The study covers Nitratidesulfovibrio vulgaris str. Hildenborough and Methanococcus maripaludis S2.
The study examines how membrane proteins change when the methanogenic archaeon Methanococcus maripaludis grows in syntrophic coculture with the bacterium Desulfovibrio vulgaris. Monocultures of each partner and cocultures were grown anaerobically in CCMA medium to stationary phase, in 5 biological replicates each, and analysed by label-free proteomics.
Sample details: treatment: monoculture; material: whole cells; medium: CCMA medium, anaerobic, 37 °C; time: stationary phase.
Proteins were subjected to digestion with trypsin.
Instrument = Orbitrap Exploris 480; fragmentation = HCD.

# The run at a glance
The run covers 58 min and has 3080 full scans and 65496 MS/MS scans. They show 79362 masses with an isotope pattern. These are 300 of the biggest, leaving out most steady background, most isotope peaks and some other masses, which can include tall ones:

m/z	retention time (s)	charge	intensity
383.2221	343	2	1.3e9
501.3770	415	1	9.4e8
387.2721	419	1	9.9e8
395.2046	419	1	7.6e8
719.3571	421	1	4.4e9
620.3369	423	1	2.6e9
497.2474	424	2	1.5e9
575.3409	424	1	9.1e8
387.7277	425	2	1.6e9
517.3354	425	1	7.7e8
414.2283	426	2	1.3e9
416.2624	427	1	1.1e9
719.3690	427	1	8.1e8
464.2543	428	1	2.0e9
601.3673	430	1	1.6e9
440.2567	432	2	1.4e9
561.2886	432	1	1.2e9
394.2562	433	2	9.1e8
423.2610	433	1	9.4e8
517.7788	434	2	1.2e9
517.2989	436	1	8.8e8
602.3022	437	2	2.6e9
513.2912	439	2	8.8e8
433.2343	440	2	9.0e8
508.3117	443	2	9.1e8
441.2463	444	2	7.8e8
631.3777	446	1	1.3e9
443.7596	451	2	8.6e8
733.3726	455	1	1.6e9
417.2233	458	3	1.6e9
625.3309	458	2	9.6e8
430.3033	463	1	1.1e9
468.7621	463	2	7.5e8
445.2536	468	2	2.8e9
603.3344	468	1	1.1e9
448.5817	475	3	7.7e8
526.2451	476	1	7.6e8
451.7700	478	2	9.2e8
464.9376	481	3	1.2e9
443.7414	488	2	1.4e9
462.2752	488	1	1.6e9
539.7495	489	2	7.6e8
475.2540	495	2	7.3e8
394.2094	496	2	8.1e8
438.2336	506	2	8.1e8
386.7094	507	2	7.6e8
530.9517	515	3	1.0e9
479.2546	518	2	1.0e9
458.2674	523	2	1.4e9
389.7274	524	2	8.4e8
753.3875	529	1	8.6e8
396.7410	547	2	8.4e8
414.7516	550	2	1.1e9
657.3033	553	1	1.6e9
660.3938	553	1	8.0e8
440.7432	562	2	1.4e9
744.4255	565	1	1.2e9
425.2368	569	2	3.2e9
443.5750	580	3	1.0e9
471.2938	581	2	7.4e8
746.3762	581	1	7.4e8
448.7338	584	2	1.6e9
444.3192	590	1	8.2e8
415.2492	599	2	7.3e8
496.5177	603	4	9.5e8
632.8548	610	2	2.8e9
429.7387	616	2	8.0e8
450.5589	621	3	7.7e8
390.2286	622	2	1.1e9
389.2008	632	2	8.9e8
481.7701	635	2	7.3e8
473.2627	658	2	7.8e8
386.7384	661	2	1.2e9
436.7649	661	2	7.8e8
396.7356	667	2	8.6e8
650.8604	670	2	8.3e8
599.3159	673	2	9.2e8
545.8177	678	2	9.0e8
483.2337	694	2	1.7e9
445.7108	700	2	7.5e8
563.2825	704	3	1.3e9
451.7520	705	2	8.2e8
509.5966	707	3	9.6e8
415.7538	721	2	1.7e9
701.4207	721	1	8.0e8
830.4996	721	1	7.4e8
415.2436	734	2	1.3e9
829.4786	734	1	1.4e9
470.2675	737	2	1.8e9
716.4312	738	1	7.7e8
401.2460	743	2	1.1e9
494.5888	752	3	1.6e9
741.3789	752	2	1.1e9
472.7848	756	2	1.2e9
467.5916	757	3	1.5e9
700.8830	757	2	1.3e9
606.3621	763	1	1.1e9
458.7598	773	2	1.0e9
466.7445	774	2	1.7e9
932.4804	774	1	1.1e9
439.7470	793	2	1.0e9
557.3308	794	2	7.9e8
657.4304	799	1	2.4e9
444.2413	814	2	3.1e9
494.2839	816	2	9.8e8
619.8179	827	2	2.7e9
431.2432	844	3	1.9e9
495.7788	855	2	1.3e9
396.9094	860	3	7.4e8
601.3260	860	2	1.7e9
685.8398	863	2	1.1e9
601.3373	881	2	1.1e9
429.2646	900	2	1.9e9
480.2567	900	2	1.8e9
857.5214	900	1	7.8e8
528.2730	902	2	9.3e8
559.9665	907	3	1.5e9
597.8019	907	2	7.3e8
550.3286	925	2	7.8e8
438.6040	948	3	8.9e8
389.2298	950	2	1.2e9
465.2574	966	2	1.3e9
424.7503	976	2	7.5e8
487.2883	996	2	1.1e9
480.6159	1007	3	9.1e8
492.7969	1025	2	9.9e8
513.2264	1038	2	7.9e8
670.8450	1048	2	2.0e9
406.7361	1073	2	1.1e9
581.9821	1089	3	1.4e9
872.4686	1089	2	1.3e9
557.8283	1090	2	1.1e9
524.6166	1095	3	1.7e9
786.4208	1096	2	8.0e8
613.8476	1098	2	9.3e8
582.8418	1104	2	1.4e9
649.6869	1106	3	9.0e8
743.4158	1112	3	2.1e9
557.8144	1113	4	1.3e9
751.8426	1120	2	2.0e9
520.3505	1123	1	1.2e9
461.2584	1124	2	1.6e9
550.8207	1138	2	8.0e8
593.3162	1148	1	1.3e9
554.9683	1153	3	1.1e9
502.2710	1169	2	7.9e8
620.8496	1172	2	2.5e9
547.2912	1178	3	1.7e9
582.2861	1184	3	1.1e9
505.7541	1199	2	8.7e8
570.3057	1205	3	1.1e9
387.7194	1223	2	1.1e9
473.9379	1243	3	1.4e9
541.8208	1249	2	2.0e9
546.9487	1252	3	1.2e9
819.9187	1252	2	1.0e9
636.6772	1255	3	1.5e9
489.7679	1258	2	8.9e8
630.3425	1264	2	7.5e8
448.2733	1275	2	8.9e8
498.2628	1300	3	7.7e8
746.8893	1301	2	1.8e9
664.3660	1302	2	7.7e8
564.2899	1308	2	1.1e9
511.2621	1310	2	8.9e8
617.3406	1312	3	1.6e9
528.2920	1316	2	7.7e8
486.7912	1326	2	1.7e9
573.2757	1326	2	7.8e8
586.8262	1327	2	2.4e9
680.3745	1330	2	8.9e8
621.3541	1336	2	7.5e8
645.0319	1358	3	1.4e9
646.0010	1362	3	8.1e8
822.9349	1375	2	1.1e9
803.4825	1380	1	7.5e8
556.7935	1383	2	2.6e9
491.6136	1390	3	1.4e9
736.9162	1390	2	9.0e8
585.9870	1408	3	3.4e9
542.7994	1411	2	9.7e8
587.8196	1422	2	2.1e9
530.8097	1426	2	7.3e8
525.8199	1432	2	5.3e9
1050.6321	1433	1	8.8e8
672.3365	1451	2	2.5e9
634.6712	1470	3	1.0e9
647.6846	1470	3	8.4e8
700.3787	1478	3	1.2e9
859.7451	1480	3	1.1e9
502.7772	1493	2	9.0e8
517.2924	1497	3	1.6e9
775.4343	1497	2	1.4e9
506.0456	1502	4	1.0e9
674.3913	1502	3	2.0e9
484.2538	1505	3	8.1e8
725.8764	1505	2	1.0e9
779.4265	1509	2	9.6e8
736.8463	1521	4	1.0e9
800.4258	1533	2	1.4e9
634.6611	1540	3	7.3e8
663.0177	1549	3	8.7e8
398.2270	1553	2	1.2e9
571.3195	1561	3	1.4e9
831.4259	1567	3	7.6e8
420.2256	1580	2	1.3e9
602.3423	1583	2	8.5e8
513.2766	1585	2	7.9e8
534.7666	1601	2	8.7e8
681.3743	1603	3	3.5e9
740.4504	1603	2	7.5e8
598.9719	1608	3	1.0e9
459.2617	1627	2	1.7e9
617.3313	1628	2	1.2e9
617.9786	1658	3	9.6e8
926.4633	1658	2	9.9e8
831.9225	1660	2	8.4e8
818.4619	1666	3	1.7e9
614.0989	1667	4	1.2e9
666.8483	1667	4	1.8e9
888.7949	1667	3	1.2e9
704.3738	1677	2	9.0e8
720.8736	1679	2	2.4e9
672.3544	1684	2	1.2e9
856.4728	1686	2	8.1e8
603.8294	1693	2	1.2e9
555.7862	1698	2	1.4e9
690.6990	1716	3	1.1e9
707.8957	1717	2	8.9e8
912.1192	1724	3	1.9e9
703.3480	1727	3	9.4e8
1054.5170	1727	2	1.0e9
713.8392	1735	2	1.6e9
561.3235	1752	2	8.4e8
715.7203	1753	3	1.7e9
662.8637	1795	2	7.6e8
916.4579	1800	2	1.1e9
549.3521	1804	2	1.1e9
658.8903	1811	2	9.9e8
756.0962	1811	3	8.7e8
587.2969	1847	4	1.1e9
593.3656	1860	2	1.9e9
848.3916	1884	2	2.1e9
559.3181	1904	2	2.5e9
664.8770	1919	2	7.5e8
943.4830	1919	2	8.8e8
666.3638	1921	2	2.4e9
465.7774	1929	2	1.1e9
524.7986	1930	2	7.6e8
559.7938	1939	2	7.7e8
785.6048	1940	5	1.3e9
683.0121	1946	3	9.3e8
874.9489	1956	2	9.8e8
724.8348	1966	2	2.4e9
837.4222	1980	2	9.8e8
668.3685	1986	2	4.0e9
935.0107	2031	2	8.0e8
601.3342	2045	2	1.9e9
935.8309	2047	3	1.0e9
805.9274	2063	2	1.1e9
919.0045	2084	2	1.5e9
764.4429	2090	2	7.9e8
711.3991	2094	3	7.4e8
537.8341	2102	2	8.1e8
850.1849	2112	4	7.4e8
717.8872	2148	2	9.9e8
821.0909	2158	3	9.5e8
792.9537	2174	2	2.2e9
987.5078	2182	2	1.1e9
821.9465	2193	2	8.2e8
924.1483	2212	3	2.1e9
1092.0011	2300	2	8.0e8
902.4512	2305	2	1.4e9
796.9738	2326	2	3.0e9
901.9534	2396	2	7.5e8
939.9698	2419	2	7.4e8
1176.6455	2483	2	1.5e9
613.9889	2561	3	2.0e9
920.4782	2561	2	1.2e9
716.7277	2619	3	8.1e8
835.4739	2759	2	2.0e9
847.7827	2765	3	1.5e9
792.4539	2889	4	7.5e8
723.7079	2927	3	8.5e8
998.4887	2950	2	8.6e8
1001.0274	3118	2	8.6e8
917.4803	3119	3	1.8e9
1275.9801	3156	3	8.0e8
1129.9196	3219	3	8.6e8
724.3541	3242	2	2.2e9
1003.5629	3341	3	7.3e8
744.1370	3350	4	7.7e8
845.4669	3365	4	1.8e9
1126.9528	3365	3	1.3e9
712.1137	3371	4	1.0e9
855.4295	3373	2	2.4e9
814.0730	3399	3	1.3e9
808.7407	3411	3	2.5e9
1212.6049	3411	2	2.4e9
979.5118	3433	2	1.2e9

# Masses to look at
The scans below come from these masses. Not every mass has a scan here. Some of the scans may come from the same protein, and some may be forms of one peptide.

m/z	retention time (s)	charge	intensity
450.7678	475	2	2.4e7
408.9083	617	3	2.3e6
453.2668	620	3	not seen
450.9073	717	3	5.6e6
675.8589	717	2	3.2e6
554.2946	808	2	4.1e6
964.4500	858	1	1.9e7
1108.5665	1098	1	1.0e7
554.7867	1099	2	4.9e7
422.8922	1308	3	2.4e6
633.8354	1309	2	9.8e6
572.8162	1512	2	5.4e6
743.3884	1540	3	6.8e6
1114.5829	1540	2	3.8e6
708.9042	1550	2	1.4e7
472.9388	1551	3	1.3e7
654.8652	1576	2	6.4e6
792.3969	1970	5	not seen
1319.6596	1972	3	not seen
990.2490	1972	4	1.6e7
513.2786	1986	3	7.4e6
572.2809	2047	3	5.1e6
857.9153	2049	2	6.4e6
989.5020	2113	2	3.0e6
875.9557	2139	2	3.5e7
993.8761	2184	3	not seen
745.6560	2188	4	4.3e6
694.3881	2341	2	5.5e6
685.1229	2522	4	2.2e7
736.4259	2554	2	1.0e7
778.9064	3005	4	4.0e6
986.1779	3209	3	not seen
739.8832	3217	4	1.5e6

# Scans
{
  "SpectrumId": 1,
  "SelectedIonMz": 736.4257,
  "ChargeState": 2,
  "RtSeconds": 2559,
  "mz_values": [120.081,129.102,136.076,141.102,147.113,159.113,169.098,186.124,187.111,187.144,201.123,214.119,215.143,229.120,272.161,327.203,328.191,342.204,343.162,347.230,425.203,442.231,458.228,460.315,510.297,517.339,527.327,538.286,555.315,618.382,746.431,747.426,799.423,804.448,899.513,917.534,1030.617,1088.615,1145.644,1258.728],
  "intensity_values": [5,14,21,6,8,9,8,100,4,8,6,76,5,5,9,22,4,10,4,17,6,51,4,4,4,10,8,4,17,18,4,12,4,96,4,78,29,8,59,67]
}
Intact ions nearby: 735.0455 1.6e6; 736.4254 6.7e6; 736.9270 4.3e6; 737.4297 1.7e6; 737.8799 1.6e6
Peak annotations: 147.11 y1, 347.23 y3, 460.32 y4, 517.34 y5, 618.38 y6, 747.43 y7, 804.45 y8, 917.53 y9, 1030.62 y10, 1145.64 y11, 1258.73 y12, 214.12 b2, 327.20 b3, 442.23 b4, 555.32 b5, 129.10 y1-H2O, 425.20 b4-NH3, 538.29 b5-NH3, 186.12 a2, 201.12 internal IS, 229.12 internal LD, 272.16 internal TGI, 342.20 internal LDI
Interpretation: NVLDIIGETGISLK
Certainty: secure, 99%

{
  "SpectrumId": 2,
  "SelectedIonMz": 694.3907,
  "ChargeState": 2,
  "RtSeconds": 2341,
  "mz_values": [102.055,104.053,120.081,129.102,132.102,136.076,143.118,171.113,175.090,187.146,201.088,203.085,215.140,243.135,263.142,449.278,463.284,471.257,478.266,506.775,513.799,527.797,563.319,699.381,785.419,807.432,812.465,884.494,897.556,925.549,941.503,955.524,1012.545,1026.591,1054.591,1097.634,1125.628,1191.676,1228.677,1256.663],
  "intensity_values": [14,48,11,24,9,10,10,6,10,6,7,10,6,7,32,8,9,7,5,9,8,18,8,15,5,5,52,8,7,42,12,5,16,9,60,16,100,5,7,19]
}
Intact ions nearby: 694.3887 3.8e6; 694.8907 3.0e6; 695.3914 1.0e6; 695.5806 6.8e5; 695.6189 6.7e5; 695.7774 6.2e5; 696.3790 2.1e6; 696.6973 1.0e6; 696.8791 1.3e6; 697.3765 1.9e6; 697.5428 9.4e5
Peak annotations: -
Interpretation: unassigned

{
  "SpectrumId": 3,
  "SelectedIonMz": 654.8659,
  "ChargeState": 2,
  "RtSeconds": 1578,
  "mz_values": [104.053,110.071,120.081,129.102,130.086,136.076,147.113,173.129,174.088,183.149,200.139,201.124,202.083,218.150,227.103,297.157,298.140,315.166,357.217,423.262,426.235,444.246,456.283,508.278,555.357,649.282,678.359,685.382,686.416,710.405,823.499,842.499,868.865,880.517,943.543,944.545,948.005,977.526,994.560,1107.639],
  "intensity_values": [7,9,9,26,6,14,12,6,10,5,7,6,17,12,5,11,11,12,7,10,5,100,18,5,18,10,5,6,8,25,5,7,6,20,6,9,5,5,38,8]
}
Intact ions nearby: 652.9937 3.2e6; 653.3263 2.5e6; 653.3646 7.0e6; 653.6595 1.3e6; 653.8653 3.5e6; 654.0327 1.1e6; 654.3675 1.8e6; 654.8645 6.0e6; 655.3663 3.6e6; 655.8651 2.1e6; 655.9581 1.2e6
Peak annotations: 147.11 y1, 423.26 y3, 710.41 y6, 823.50 y7, 880.52 y8, 994.56 y9, 1107.64 y10, 202.08 b2, 315.17 b3, 129.10 y1-H2O, 130.09 y1-NH3, 977.53 y9-NH3, 297.16 b3-H2O, 298.14 b3-NH3, 174.09 a2, 173.13 internal SI-CO, 201.12 internal SI, 136.08 imm Y
Interpretation: NSINGISTVYIK
Certainty: secure, 99%

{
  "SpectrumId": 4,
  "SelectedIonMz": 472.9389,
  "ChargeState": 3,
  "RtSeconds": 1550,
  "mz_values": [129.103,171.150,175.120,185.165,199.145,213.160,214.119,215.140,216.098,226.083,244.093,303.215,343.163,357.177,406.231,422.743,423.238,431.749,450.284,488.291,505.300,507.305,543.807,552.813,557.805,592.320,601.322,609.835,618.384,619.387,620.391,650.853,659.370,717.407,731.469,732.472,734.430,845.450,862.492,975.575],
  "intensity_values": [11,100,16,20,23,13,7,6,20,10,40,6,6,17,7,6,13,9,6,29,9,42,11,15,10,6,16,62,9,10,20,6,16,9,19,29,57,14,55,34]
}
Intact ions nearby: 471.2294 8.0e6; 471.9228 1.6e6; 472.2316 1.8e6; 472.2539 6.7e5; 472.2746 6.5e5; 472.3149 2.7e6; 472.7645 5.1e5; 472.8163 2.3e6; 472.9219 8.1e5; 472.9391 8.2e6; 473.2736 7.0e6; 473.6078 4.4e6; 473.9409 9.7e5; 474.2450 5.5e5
Peak annotations: 175.12 y1, 303.22 y2, 450.28 y3, 507.31 y4, 620.39 y5, 734.43 y6, 862.49 y7, 431.75 y7++, 975.58 y8, 488.29 y8++, 552.81 y9++, 609.84 y10++, 659.37 y11++, 199.15 b2, 717.41 y6-NH3, 423.24 y7-NH3++, 543.81 y9-H2O++, 601.32 y10-NH3++, 650.85 y11-NH3++, 171.15 a2, 214.12 internal VN, 216.10 internal NE-CO, 226.08 internal NE-H2O, 244.09 internal NE, 343.16 internal VNE, 357.18 internal NEL
Interpretation: VVNELQNLGFKR
Certainty: secure, 99%
Likely also present: VLLIVTGTK/2 at m/z 472.31, with 213.16 b2, 406.23 y4, 505.30 y5, 618.38 y6, 731.47 y7

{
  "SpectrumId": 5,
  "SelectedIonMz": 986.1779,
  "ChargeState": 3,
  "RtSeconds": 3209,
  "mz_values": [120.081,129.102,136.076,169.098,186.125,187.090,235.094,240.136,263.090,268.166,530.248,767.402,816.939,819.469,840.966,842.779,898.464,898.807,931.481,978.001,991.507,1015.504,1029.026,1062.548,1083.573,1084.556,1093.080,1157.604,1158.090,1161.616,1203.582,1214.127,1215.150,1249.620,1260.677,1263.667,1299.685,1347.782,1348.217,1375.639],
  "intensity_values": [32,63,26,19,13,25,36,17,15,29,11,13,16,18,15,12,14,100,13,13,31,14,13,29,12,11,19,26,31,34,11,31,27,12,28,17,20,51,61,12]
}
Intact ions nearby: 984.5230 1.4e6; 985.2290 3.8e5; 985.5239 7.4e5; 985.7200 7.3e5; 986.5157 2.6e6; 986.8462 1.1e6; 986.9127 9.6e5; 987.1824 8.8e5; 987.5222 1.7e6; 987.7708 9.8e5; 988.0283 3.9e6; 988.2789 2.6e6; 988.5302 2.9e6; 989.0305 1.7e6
Peak annotations: 819.47 y7, 1062.55 y9, 1161.62 y10, 1260.68 y11, 1029.03 y18++, 1093.08 y19++, 1157.60 y20++, 1214.13 y21++, 1263.67 y22++, 898.81 y24+++, 263.09 b2, 530.25 b5, 1015.50 b9, 129.10 y1-H2O, 931.48 y8-NH3, 1084.56 y19-NH3++, 235.09 a2, 268.17 internal PAV, 120.08 imm F
Interpretation: MMPAVIEKDFDSFGKVVNELQNLGFK
Certainty: probable, 90%

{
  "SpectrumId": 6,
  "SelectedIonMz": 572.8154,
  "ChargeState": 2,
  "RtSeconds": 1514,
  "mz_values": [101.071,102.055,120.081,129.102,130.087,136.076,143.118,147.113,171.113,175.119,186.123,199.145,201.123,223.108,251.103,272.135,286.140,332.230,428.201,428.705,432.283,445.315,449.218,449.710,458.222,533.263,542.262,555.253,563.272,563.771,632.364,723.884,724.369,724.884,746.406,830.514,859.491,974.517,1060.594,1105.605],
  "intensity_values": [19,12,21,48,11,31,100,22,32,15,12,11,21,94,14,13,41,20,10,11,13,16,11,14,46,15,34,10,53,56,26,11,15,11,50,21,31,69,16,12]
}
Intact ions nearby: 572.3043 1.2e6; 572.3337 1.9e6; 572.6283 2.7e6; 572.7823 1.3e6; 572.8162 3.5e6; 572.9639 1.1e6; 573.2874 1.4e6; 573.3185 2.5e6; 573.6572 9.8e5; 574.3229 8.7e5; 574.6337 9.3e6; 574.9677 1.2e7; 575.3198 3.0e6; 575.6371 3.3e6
Peak annotations: 147.11 y1, 432.28 y4, 632.36 y6, 746.41 y7, 859.49 y8, 974.52 y9, 171.11 b2, 286.14 b3, 129.10 y1-H2O, 130.09 y1-NH3, 201.12 y2-NH3, 143.12 a2, 102.06 imm E
Interpretation: GIDLNAETLAK
Certainty: secure, 99%

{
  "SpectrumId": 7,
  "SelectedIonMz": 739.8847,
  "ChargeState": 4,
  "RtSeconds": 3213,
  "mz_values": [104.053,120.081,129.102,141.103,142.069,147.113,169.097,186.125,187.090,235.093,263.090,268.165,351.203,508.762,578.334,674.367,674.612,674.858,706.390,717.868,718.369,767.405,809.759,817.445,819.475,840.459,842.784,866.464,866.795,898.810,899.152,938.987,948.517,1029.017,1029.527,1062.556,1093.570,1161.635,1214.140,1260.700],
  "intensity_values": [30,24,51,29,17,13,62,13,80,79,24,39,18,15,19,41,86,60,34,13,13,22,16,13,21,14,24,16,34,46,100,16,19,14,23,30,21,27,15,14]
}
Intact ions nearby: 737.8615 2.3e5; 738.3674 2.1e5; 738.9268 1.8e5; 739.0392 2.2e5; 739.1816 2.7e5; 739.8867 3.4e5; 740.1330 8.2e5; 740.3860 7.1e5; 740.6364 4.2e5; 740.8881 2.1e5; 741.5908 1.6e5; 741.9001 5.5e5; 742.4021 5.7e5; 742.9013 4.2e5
The same neutral mass as scan 5, in a different charge state and at about the same time. The peaks in common include scan 5's b2, y7, y9, y10, y11, y18++, y21++ and y24+++.
Peak annotations: 147.11 y1, 351.20 y3, 578.33 y5, 706.39 y6, 819.48 y7, 948.52 y8, 1062.56 y9, 1161.64 y10, 1260.70 y11, 840.46 y15++, 1029.02 y18++, 1214.14 y21++, 809.76 y21+++, 842.78 y22+++, 866.46 y23+++, 898.81 y24+++, 263.09 b2, 129.10 y1-H2O, 938.99 b17-H2O++, 235.09 a2, 141.10 internal PA-CO, 169.10 internal PA, 186.13 internal GK, 268.17 internal PAV, 104.05 imm M, 120.08 imm F, 866.80 y23+++ isotope, 899.15 y24+++ isotope, 1029.53 y18++ isotope
Interpretation: MMPAVIEKDFDSFGKVVNELQNLGFK
Certainty: secure, 99%

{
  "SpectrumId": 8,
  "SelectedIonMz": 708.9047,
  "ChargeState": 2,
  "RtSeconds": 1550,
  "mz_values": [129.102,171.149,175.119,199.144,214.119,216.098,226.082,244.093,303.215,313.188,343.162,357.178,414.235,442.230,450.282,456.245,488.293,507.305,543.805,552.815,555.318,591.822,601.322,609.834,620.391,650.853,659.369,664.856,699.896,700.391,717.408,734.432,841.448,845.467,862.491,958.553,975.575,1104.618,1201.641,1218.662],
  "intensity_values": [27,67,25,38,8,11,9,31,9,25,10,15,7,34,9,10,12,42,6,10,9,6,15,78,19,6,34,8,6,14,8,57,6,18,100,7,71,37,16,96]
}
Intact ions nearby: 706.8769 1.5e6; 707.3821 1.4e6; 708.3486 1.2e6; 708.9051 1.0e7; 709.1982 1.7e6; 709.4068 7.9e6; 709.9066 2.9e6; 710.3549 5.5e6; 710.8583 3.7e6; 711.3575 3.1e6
The same neutral mass as scan 4, at another charge and at about the same time. The peaks in common include scan 4's y5, y6, y7, y8, y8++, y9++, y10++ and y11++.
Peak annotations: 175.12 y1, 303.22 y2, 450.28 y3, 507.31 y4, 620.39 y5, 734.43 y6, 862.49 y7, 975.58 y8, 488.29 y8++, 1104.62 y9, 552.82 y9++, 1218.66 y10, 609.83 y10++, 659.37 y11++, 199.14 b2, 313.19 b3, 442.23 b4, 555.32 b5, 717.41 y6-NH3, 845.47 y7-NH3, 958.55 y8-NH3, 543.81 y9-H2O++, 1201.64 y10-NH3, 601.32 y10-NH3++, 650.85 y11-NH3++, 171.15 a2, 414.24 a4, 699.90 prec-H2O++, 700.39 prec-NH3++, 214.12 internal VN, 216.10 internal NE-CO, 226.08 internal NE-H2O, 244.09 internal NE, 343.16 internal VNE, 357.18 internal NEL, 456.25 internal VNEL
Interpretation: VVNELQNLGFKR
Certainty: secure, 99%

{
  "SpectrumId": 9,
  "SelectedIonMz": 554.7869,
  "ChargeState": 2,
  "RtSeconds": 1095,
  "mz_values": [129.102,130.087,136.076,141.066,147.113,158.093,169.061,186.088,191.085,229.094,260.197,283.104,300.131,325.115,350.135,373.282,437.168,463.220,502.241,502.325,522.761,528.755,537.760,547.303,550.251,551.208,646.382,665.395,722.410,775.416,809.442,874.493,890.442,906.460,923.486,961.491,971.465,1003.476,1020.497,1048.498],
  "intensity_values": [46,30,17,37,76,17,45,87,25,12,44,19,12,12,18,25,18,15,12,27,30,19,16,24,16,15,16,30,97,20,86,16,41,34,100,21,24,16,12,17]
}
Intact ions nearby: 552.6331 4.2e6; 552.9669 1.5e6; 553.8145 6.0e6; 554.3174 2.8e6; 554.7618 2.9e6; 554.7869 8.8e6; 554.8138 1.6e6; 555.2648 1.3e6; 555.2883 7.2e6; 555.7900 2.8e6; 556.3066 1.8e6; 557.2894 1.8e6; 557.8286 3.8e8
Peak annotations: 147.11 y1, 260.20 y2, 373.28 y3, 502.33 y4, 665.40 y5, 722.41 y6, 809.44 y7, 923.49 y8, 186.09 b2, 300.13 b3, 129.10 y1-H2O, 130.09 y1-NH3, 906.46 y8-NH3, 1020.50 y9-NH3, 169.06 b2-NH3, 283.10 b3-NH3, 158.09 a2, 229.09 internal NN, 350.14 internal GYE, 437.17 internal SGYE, 463.22 internal GYEI, 136.08 imm Y
Interpretation: ANNSGYEIIK
Certainty: secure, 99%

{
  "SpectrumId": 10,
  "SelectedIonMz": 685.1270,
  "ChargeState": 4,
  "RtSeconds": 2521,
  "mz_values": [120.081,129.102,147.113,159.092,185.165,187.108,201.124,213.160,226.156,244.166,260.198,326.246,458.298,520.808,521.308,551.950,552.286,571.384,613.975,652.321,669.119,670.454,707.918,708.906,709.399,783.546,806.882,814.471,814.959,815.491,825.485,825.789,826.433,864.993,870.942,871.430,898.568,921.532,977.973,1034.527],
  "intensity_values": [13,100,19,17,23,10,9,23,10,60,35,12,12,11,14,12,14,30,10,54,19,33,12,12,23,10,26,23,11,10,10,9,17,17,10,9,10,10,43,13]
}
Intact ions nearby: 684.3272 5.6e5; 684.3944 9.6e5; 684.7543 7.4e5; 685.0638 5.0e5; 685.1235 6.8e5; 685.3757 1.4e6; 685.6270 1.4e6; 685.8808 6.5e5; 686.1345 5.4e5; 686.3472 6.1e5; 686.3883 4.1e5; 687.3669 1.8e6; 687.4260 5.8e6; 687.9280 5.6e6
Peak annotations: 147.11 y1, 244.17 y2, 458.30 y4, 571.38 y5, 670.45 y6, 783.55 y7, 898.57 y8, 551.95 b14+++, 613.98 b15+++, 977.97 b16++, 652.32 b16+++, 1034.53 b17++, 129.10 y1-H2O, 226.16 y2-H2O, 187.11 a2, 185.17 internal VL-CO, 213.16 internal VL, 326.25 internal IVL, 120.08 imm F, 159.09 imm W, 552.29 b14+++ isotope
Interpretation: DVKPSPVLFRHDFDWDIVLTIPK
Certainty: probable, 90%

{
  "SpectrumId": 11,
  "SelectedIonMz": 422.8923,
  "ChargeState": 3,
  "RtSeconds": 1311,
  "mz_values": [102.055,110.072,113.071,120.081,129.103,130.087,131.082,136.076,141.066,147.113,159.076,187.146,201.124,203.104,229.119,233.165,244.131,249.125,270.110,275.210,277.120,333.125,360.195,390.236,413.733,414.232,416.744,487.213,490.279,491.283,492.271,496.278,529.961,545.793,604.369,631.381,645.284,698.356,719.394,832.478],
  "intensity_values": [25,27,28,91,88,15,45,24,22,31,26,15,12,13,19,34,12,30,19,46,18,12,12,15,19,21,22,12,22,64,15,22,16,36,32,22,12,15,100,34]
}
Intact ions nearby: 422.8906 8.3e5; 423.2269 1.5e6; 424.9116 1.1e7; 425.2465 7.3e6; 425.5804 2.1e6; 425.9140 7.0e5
Peak annotations: 147.11 y1, 275.21 y2, 390.24 y3, 491.28 y4, 604.37 y5, 719.39 y6, 360.20 y6++, 832.48 y7, 416.74 y7++, 490.28 y8++, 159.08 b2, 129.10 y1-H2O, 130.09 y1-NH3, 545.79 y9-H2O++, 141.07 b2-H2O, 270.11 b3-H2O, 645.28 b6-H2O, 131.08 a2, 201.12 internal ID-CO, 229.12 internal ID, 244.13 internal DK, 249.13 internal EF-CO, 277.12 internal EF, 102.06 imm E, 120.08 imm F
Interpretation: GTEFIDITDKK
Certainty: secure, 99%

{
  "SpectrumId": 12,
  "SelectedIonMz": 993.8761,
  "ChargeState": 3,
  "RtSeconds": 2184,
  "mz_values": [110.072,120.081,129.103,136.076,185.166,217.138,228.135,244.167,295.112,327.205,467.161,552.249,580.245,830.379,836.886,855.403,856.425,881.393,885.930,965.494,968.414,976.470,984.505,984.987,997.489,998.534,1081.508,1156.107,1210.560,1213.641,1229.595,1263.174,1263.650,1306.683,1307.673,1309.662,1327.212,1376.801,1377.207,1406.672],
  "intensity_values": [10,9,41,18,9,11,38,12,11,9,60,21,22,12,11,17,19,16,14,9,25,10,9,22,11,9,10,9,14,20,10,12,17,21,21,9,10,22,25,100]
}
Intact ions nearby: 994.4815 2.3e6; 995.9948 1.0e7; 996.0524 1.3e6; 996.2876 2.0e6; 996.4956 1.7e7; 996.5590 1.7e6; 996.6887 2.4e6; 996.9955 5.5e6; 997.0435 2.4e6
Peak annotations: 244.17 y2, 998.53 y17++, 1156.11 y20++, 1213.64 y21++, 1263.17 y22++, 1327.21 y23++, 228.14 b2, 327.21 b3, 984.51 b9, 129.10 y1-H2O, 1081.51 b10-H2O, 110.07 imm H, 120.08 imm F
Interpretation: VQVQVDLSDDSNRIIEIFKAQHSIPK
Certainty: probable, 90%

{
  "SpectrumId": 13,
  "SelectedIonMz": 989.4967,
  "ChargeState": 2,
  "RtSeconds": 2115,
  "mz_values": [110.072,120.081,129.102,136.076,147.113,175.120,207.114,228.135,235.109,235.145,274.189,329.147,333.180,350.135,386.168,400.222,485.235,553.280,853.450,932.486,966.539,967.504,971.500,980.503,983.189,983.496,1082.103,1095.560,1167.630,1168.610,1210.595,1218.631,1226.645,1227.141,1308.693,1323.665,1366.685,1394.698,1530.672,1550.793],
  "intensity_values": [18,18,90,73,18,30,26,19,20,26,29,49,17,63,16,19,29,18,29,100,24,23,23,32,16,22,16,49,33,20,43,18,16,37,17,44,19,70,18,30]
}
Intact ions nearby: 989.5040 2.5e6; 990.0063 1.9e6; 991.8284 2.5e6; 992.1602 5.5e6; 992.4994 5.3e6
Peak annotations: 147.11 y1, 333.18 y3, 932.49 y8, 1095.56 y9, 1210.60 y10, 1323.67 y11, 1394.70 y12, 1550.79 y14, 329.15 b4, 485.24 b6, 129.10 y1-H2O, 980.50 prec-H2O++, 228.14 internal GVA, 120.08 imm F, 136.08 imm Y
Interpretation: VDGGVGVALDYPNFQIEGK
Certainty: probable, 90%

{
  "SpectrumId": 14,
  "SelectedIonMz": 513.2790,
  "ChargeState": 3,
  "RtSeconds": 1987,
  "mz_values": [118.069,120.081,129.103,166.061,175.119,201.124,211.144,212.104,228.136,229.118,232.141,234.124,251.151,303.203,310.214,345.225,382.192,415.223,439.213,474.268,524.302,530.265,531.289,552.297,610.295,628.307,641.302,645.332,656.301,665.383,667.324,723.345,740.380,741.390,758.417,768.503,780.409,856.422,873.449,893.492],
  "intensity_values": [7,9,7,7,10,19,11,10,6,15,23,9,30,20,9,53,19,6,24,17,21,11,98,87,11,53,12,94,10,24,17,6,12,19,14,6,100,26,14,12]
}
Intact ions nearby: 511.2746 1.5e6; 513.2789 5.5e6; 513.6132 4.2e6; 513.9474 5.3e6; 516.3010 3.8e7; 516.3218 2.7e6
Peak annotations: 175.12 y1, 232.14 y2, 345.23 y3, 474.27 y4, 531.29 y5, 645.33 y6, 758.42 y7, 873.45 y8, 251.15 b2, 382.19 b3, 439.21 b4, 552.30 b5, 665.38 b6, 780.41 b7, 893.49 b8, 628.31 y6-NH3, 741.39 y7-NH3, 856.42 y8-NH3, 524.30 a5, 201.12 internal ID-CO, 228.14 internal LN, 229.12 internal ID
Interpretation: IHMGLIDLNGELGR
Certainty: uncertain, 50%
Also possible: IHMGLIDLNGEIGR (uncertain, 50%)

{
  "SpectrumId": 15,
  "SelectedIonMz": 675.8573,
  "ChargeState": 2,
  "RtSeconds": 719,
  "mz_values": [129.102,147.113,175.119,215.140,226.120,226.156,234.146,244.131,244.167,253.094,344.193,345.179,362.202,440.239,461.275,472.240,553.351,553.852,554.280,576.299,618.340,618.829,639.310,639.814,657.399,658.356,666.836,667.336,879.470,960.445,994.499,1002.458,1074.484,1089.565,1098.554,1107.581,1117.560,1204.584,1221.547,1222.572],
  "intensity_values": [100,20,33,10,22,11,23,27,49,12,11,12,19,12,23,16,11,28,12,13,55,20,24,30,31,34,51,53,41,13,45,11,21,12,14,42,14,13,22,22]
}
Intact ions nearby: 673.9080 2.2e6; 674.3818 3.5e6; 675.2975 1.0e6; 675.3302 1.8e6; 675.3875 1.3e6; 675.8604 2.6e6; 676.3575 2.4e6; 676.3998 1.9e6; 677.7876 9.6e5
Peak annotations: 147.11 y1, 234.15 y2, 576.30 y6, 879.47 y8, 440.24 y8++, 994.50 y9, 1107.58 y10, 618.34 y11++, 244.13 b2, 472.24 b4, 1117.56 b10, 1204.58 b11, 129.10 y1-H2O, 1089.57 y10-H2O, 226.12 b2-H2O, 667.34 prec-NH3++
Interpretation: DKIDFRPSSASK
Certainty: secure, 99%

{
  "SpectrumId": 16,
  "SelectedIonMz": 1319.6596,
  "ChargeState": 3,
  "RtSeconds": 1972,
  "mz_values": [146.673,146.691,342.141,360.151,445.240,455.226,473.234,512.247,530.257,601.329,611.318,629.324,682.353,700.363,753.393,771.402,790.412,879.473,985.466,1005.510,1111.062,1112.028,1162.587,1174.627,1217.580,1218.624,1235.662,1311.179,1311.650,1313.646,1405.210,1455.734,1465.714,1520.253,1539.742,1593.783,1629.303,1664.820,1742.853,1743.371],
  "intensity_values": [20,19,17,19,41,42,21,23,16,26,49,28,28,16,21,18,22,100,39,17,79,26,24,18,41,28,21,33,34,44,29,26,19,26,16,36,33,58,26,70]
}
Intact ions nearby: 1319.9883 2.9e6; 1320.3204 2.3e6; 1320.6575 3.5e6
Peak annotations: 879.47 y8, 1235.66 y11, 1111.06 y21++, 1405.21 y27++, 1455.73 y28++, 1520.25 y29++, 1593.78 y30++, 1629.30 y31++, 1664.82 y32++, 1742.85 y34++, 360.15 b5, 473.23 b6, 530.26 b7, 629.32 b8, 700.36 b9, 771.40 b10, 1539.74 b32++, 1218.62 y11-NH3, 342.14 b5-H2O, 455.23 b6-H2O, 512.25 b7-H2O, 611.32 b8-H2O, 682.35 b9-H2O, 753.39 b10-H2O, 985.47 b22-H2O++, 445.24 a6, 601.33 a8, 1313.65 prec-H2O+++
Interpretation: GGTSGIGVAAFETGGFIVDGGHTFGEGKDKIDFRPSSASK
Certainty: probable, 90%

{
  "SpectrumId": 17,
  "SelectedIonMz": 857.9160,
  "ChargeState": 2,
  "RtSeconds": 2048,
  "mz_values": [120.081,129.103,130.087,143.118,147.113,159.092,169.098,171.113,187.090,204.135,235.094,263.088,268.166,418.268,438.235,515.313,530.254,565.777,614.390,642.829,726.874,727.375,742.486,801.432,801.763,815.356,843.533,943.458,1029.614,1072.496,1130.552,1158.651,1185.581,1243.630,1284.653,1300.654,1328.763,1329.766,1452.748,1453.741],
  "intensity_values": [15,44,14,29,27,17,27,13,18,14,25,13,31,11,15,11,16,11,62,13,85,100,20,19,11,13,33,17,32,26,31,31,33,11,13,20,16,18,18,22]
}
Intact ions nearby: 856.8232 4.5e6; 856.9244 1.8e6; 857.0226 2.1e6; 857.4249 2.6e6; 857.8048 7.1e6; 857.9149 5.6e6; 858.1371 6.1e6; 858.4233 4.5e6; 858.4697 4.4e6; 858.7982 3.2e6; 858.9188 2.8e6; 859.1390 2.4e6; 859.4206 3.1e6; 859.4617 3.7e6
Peak annotations: 147.11 y1, 204.14 y2, 438.24 y4, 815.36 y7, 943.46 y8, 1072.50 y9, 1185.58 y10, 1284.65 y11, 642.83 y11++, 1452.75 y13, 726.87 y13++, 263.09 b2, 129.10 y1-H2O, 130.09 y1-NH3, 235.09 a2, 268.17 internal PAV, 120.08 imm F, 727.38 y13++ isotope, 1453.74 y13 isotope
Interpretation: MMPAVIEKDFDSFGK
Certainty: secure, 99%

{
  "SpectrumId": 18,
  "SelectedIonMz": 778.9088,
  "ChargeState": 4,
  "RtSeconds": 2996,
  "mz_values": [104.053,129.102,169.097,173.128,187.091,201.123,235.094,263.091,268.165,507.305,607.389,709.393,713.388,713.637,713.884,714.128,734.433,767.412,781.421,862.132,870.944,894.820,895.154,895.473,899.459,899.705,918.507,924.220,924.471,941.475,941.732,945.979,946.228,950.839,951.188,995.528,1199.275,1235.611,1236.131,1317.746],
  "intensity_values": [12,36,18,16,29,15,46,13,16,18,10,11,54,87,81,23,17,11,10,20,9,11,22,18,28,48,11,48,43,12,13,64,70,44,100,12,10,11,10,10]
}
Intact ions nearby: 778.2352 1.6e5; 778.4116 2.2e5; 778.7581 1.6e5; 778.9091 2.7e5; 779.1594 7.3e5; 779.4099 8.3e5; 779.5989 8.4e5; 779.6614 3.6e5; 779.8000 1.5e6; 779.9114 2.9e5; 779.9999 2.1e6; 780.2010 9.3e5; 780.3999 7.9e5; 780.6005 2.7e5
Relative to scan 7, this peptide measures about 156.10 Da heavier. Recurring here: that scan's b2. Shifted by that mass, divided by the ion's charge: that scan's y3 to 507.31 (y4 here), y5 to 734.43 (y6 here), y10 to 1317.75 (y11 here), y15++ to 918.51 (y16++ here), y22+++ to 894.82 (y23+++ here).
Peak annotations: 507.31 y4, 734.43 y6, 1317.75 y11, 918.51 y16++, 894.82 y23+++, 950.84 y25+++, 713.39 y25++++, 263.09 b2, 235.09 a2, 104.05 imm M, 713.64 y25++++ isotope, 713.88 y25++++ 2nd isotope, 895.15 y23+++ isotope
Interpretation: MMPAVIEKDFDSFGKVVNELQNLGFKR
Certainty: uncertain, 60%
Also possible: anything else (uncertain, 40%)

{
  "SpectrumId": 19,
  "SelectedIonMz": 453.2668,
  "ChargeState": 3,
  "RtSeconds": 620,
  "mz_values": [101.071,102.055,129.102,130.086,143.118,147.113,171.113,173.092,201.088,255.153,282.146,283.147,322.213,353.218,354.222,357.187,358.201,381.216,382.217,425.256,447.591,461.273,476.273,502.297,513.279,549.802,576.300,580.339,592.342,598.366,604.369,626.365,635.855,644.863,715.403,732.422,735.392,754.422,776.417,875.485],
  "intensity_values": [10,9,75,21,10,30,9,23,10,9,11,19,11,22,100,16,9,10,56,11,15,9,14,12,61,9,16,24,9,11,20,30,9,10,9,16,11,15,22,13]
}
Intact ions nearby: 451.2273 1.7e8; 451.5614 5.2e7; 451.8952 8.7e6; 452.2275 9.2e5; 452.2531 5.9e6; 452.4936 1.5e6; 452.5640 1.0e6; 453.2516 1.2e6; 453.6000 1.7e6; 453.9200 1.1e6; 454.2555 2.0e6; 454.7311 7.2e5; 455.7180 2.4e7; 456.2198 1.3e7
Peak annotations: 147.11 y1, 476.27 y4, 604.37 y5, 732.42 y6, 357.19 b3, 513.28 b5, 626.37 b6, 754.42 b7, 549.80 b10++, 129.10 y1-H2O, 130.09 y1-NH3, 715.40 y6-NH3, 358.20 y6-NH3++, 592.34 y11-H2O++, 598.37 a6, 447.59 prec-NH3+++, 101.07 imm Q, 102.06 imm E
Interpretation: RAEVGLQKESLK
Certainty: secure, 99%

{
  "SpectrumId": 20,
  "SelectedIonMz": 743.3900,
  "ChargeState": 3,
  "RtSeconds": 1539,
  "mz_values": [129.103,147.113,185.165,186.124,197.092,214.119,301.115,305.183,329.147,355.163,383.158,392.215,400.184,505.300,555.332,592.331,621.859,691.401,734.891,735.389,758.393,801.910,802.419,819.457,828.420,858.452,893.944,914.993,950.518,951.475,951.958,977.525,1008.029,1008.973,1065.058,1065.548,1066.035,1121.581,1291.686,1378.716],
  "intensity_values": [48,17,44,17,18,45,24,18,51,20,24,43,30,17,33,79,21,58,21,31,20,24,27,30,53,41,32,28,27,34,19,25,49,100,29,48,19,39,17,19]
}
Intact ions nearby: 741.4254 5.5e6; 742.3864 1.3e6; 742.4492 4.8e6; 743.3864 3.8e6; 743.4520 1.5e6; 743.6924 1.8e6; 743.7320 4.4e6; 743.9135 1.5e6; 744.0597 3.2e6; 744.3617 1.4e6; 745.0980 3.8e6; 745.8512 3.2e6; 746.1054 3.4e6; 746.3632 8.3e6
Peak annotations: 147.11 y1, 305.18 y3, 392.22 y4, 505.30 y5, 592.33 y6, 691.40 y7, 819.46 y8, 977.53 y10, 1121.58 y12, 1291.69 y14, 1378.72 y15, 758.39 y16++, 801.91 y17++, 858.45 y18++, 914.99 y19++, 950.52 y20++, 1008.03 y21++, 1065.06 y22++, 214.12 b2, 329.15 b3, 400.18 b4, 129.10 y1-H2O, 197.09 b2-NH3, 383.16 b4-NH3, 186.12 a2, 301.12 internal NDA
Interpretation: VNDAILSHSGLGSGTQVSLSTGK
Certainty: secure, 99%

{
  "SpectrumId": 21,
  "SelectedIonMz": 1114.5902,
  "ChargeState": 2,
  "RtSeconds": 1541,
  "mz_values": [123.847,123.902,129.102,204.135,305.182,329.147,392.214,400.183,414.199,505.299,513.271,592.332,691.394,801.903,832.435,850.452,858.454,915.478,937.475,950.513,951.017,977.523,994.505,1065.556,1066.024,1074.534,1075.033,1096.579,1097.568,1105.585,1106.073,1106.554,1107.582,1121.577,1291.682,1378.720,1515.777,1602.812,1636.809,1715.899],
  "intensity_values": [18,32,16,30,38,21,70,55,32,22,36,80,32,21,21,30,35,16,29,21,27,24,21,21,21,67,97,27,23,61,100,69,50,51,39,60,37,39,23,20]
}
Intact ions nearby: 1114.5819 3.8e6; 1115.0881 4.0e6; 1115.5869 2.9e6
The same neutral mass as scan 20, in a different charge state and at about the same time. Shared peaks include that scan's y7, y10, y12, y14, y15, y17++, y18++ and y20++.
Peak annotations: 204.14 y2, 305.18 y3, 392.21 y4, 505.30 y5, 592.33 y6, 691.39 y7, 977.52 y10, 1121.58 y12, 1291.68 y14, 1378.72 y15, 1515.78 y16, 1602.81 y17, 801.90 y17++, 1715.90 y18, 858.45 y18++, 950.51 y20++, 329.15 b3, 400.18 b4, 513.27 b5, 937.48 b9, 994.51 b10, 1107.58 b11, 129.10 y1-H2O, 832.44 b8-H2O, 1105.59 prec-H2O++, 1106.07 prec-NH3++, 414.20 internal NDAI, 951.02 y20++ isotope
Interpretation: VNDAILSHSGLGSGTQVSLSTGK
Certainty: secure, 99%

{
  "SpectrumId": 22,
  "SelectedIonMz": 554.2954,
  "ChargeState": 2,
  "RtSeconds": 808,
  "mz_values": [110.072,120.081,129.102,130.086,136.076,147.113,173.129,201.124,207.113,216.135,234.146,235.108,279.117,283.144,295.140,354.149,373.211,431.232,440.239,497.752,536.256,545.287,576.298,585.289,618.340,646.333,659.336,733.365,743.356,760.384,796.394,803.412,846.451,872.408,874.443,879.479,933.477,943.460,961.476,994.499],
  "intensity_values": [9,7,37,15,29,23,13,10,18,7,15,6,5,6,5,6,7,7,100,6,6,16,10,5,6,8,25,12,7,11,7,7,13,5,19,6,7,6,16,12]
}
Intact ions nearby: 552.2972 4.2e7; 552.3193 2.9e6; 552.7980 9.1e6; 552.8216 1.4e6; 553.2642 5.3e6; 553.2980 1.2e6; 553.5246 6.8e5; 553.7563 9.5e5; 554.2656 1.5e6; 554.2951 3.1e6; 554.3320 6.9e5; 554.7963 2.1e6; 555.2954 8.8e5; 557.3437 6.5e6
Compared with scan 15, the neutral mass is about 243.12 Da lighter. The peaks in common include that scan's y1, y2, y6, y8++ and y9. Moved by the same mass: scan 15's b10 to 874.44 (b8 here), b11 to 961.48 (b9 here).
Peak annotations: 147.11 y1, 234.15 y2, 576.30 y6, 440.24 y8++, 994.50 y9, 497.75 y9++, 803.41 b7, 874.44 b8, 961.48 b9, 129.10 y1-H2O, 130.09 y1-NH3, 216.14 y2-H2O, 431.23 y8-H2O++, 943.46 b9-H2O, 201.12 a2, 846.45 a8, 933.48 a9, 545.29 prec-H2O++, 120.08 imm F
Interpretation: IDFRPSSASK
Certainty: secure, 99%
Likely also present: SFEGTPDPEK/2 at m/z 553.75, with 235.11 b2, 373.21 y3, 585.29 y5, 743.36 y7, 872.41 y8

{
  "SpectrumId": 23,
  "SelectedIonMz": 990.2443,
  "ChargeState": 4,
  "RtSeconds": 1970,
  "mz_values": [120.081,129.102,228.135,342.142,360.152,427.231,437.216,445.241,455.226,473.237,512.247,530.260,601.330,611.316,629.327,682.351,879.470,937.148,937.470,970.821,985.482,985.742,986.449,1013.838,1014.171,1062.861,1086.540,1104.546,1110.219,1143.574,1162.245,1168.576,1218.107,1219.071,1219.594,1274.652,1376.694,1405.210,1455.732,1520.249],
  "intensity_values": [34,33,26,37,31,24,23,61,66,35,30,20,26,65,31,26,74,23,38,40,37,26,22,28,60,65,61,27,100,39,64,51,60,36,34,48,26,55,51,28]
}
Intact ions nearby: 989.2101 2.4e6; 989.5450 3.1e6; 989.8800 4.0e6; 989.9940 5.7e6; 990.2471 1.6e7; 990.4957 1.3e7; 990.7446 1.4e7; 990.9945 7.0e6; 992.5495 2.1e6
Peak annotations: 879.47 y8, 1168.58 y22++, 1218.11 y23++, 1274.65 y24++, 1376.69 y26++, 1405.21 y27++, 937.15 y27+++, 1455.73 y28++, 970.82 y28+++, 1520.25 y29++, 1013.84 y29+++, 1062.86 y30+++, 1086.54 y31+++, 1110.22 y32+++, 1162.25 y34+++, 360.15 b5, 473.24 b6, 530.26 b7, 629.33 b8, 129.10 y1-H2O, 342.14 b5-H2O, 455.23 b6-H2O, 512.25 b7-H2O, 611.32 b8-H2O, 682.35 b9-H2O, 445.24 a6, 601.33 a8, 985.48 prec-H2O++++, 985.74 prec-NH3++++, 228.14 internal GIG, 120.08 imm F, 1014.17 y29+++ isotope
Interpretation: GGTSGIGVAAFETGGFIVDGGHTFGEGKDKIDFRPSSASK selected as M+1
Certainty: probable, 90%

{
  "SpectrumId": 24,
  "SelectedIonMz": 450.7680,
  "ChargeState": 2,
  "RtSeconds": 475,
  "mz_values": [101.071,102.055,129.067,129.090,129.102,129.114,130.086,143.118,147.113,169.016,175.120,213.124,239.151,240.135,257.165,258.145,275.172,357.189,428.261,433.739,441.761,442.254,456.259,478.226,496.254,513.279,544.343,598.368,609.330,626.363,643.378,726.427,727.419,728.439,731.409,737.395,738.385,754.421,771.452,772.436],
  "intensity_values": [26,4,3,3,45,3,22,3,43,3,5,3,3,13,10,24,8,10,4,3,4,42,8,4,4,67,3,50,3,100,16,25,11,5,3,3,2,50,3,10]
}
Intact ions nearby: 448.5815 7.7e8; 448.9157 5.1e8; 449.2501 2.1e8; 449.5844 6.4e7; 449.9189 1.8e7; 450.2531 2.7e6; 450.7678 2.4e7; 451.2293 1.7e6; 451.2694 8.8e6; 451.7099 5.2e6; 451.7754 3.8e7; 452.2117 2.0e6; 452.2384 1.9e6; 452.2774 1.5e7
Relative to scan 19, this peptide measures about 457.26 Da lighter. The peaks in common include that scan's b3, b5, b6, b7 and y1. Moved by the same mass: that scan's y6 to 275.17 (y2 here).
Peak annotations: 147.11 y1, 275.17 y2, 544.34 y5, 357.19 b3, 456.26 b4, 513.28 b5, 626.36 b6, 754.42 b7, 129.10 y1-H2O, 130.09 y1-NH3, 258.15 y2-NH3, 496.25 b5-NH3, 609.33 b6-NH3, 737.40 b7-NH3, 129.11 a1, 428.26 a4, 598.37 a6, 726.43 a7, 441.76 prec-H2O++, 442.25 prec-NH3++, 101.07 imm Q, 102.06 imm E
Interpretation: RAEVGLQK
Certainty: secure, 99%

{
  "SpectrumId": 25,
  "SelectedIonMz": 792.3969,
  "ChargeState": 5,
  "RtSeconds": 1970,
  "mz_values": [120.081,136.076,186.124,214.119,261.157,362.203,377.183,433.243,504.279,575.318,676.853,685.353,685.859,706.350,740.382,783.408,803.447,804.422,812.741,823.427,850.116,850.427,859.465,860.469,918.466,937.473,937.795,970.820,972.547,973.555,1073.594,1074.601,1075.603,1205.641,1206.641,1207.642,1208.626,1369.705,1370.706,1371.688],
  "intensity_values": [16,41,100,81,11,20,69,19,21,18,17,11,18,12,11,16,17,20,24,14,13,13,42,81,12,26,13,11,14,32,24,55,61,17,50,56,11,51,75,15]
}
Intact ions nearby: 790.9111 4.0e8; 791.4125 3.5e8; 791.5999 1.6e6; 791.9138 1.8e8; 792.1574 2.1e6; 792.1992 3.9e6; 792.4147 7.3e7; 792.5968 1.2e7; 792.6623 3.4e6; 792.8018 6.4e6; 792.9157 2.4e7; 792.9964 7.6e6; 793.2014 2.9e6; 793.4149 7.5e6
Peak annotations: -
Interpretation: unidentified

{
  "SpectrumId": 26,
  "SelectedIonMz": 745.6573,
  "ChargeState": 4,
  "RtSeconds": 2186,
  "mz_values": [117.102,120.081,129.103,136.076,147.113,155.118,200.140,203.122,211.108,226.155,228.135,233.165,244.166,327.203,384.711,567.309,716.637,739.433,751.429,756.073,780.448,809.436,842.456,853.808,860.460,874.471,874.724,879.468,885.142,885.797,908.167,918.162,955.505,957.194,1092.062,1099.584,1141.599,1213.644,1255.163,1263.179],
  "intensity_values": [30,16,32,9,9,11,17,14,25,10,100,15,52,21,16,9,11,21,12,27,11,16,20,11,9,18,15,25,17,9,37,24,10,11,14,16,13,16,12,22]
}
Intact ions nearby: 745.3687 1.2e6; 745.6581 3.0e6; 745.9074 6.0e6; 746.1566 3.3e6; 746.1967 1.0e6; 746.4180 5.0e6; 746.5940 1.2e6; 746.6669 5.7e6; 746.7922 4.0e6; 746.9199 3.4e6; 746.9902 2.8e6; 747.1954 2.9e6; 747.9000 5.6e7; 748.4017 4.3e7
The same neutral mass as scan 12, in a different charge state and at about the same time. The peaks in common include scan 12's b2, b3, y2, y21++ and y22++.
Peak annotations: 147.11 y1, 244.17 y2, 780.45 y7, 1099.58 y19++, 1213.64 y21++, 809.44 y21+++, 1263.18 y22++, 842.46 y22+++, 885.14 y23+++, 918.16 y24+++, 228.14 b2, 327.20 b3, 129.10 y1-H2O, 226.16 y2-H2O, 211.11 b2-NH3, 1092.06 b19-NH3++, 200.14 a2, 120.08 imm F
Interpretation: VQVQVDLSDDSNRIIEIFKAQHSIPK
Certainty: probable, 90%

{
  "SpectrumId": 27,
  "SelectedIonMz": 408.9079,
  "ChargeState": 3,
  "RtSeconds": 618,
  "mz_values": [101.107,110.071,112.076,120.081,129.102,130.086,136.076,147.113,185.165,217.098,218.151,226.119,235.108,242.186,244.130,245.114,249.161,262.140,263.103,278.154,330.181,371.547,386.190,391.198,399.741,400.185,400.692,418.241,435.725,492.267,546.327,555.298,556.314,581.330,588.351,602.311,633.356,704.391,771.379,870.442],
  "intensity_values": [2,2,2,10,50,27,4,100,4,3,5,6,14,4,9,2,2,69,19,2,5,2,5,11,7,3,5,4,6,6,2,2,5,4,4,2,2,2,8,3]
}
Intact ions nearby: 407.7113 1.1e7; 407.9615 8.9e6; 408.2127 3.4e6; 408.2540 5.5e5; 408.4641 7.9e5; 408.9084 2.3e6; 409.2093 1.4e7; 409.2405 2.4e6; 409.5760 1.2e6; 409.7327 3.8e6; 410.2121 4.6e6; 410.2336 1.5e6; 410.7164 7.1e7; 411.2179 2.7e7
Peak annotations: 418.24 y4, 555.30 y5, 278.15 y5++, 771.38 y7, 386.19 y7++, 870.44 y8, 435.73 y8++, 492.27 y9++, 556.31 y10++, 242.19 b2, 101.11 imm K, 110.07 imm H
Interpretation: IKIVSEHGVSR
Certainty: probable, 90%

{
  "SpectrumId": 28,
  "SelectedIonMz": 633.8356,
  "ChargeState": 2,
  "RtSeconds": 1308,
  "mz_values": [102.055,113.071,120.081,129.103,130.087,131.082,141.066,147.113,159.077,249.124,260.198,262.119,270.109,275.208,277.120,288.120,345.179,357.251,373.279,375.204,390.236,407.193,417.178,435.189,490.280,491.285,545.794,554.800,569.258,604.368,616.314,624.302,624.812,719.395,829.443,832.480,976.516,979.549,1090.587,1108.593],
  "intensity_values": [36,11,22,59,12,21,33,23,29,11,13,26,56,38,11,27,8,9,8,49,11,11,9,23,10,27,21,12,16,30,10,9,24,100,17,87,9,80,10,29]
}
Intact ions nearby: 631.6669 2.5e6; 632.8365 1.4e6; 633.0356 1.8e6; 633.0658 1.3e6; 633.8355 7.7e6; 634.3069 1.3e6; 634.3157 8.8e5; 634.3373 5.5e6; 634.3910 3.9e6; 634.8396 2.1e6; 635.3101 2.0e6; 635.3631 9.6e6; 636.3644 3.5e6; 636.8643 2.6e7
The same neutral mass as scan 11, at another charge and at about the same time. Recurring here: that scan's y1, y2, y3, y4, y5, y6, y7 and y8++.
Peak annotations: 147.11 y1, 275.21 y2, 390.24 y3, 491.29 y4, 604.37 y5, 719.40 y6, 832.48 y7, 979.55 y8, 490.28 y8++, 1108.59 y9, 554.80 y9++, 159.08 b2, 288.12 b3, 435.19 b4, 129.10 y1-H2O, 130.09 y1-NH3, 1090.59 y9-H2O, 545.79 y9-H2O++, 141.07 b2-H2O, 270.11 b3-H2O, 417.18 b4-H2O, 131.08 a2, 407.19 a4, 249.12 internal EF-CO, 277.12 internal EF, 345.18 internal TDK, 102.06 imm E, 120.08 imm F
Interpretation: GTEFIDITDKK
Certainty: secure, 99%

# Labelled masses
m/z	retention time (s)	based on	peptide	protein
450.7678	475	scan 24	RAEVGLQK	mptG
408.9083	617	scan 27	IKIVSEHGVSR	flaG
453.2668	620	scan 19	RAEVGLQKESLK	mptG
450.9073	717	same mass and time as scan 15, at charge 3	DKIDFRPSSASK	mptG
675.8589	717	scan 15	DKIDFRPSSASK	mptG
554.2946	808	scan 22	IDFRPSSASK	mptG
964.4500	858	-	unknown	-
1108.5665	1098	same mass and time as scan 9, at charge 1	ANNSGYEIIK	mptG
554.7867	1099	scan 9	ANNSGYEIIK	mptG
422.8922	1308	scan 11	GTEFIDITDKK	Uncharacterized protein (Q6LZZ6)
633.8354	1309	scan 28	GTEFIDITDKK	Uncharacterized protein (Q6LZZ6)
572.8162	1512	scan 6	GIDLNAETLAK	mptG
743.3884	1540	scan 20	VNDAILSHSGLGSGTQVSLSTGK	mptG
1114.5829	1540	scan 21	VNDAILSHSGLGSGTQVSLSTGK	mptG
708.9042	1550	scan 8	VVNELQNLGFKR	mptG
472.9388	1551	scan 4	VVNELQNLGFKR	mptG
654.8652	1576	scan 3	NSINGISTVYIK	flaG
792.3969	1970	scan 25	unknown	-
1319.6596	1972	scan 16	GGTSGIGVAAFETGGFIVDGGHTFGEGKDKIDFRPSSASK	mptG
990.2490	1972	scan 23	GGTSGIGVAAFETGGFIVDGGHTFGEGKDKIDFRPSSASK selected as M+1	mptG
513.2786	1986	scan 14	IHMGLIDLNGELGR (I or L uncertain)	mptG
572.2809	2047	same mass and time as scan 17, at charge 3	MMPAVIEKDFDSFGK	mptG
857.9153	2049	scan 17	MMPAVIEKDFDSFGK	mptG
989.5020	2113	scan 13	VDGGVGVALDYPNFQIEGK	mptG
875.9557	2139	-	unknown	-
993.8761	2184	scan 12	VQVQVDLSDDSNRIIEIFKAQHSIPK	Uncharacterized protein (Q6LZZ6)
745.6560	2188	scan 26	VQVQVDLSDDSNRIIEIFKAQHSIPK	Uncharacterized protein (Q6LZZ6)
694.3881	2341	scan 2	unknown	-
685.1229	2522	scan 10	DVKPSPVLFRHDFDWDIVLTIPK	mptG
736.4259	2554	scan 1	NVLDIIGETGISLK	mptG
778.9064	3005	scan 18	MMPAVIEKDFDSFGKVVNELQNLGFKR (uncertain)	mptG, if the peptide is right
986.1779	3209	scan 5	MMPAVIEKDFDSFGKVVNELQNLGFK	mptG
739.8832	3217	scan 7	MMPAVIEKDFDSFGKVVNELQNLGFK	mptG

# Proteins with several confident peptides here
- Scans 1, 4, 5, 6, 7, 8, 9, 10, 13, 14, 15, 16, 17, 19, 20, 21, 22, 23 and 24: 15 peptides of Beta-ribofuranosylaminobenzene 5'-phosphate synthase (mptG, Q6M0J1). These scans cover residues 9-41, 72-108, 115-125, 130-192, 227-264 and 316-325 of its 325 residues. Scan 18 may belong here too.
- Scans 3 and 27: 2 peptides of Flagella accessory protein G (flaG, Q6LWN6). These scans cover residues 64-75 and 133-143 of its 150 residues.
- Scans 11, 12, 26 and 28: 2 peptides of Uncharacterized protein (MMP0477, Q6LZZ6). These scans cover residues 2-27 and 63-73 of its 82 residues.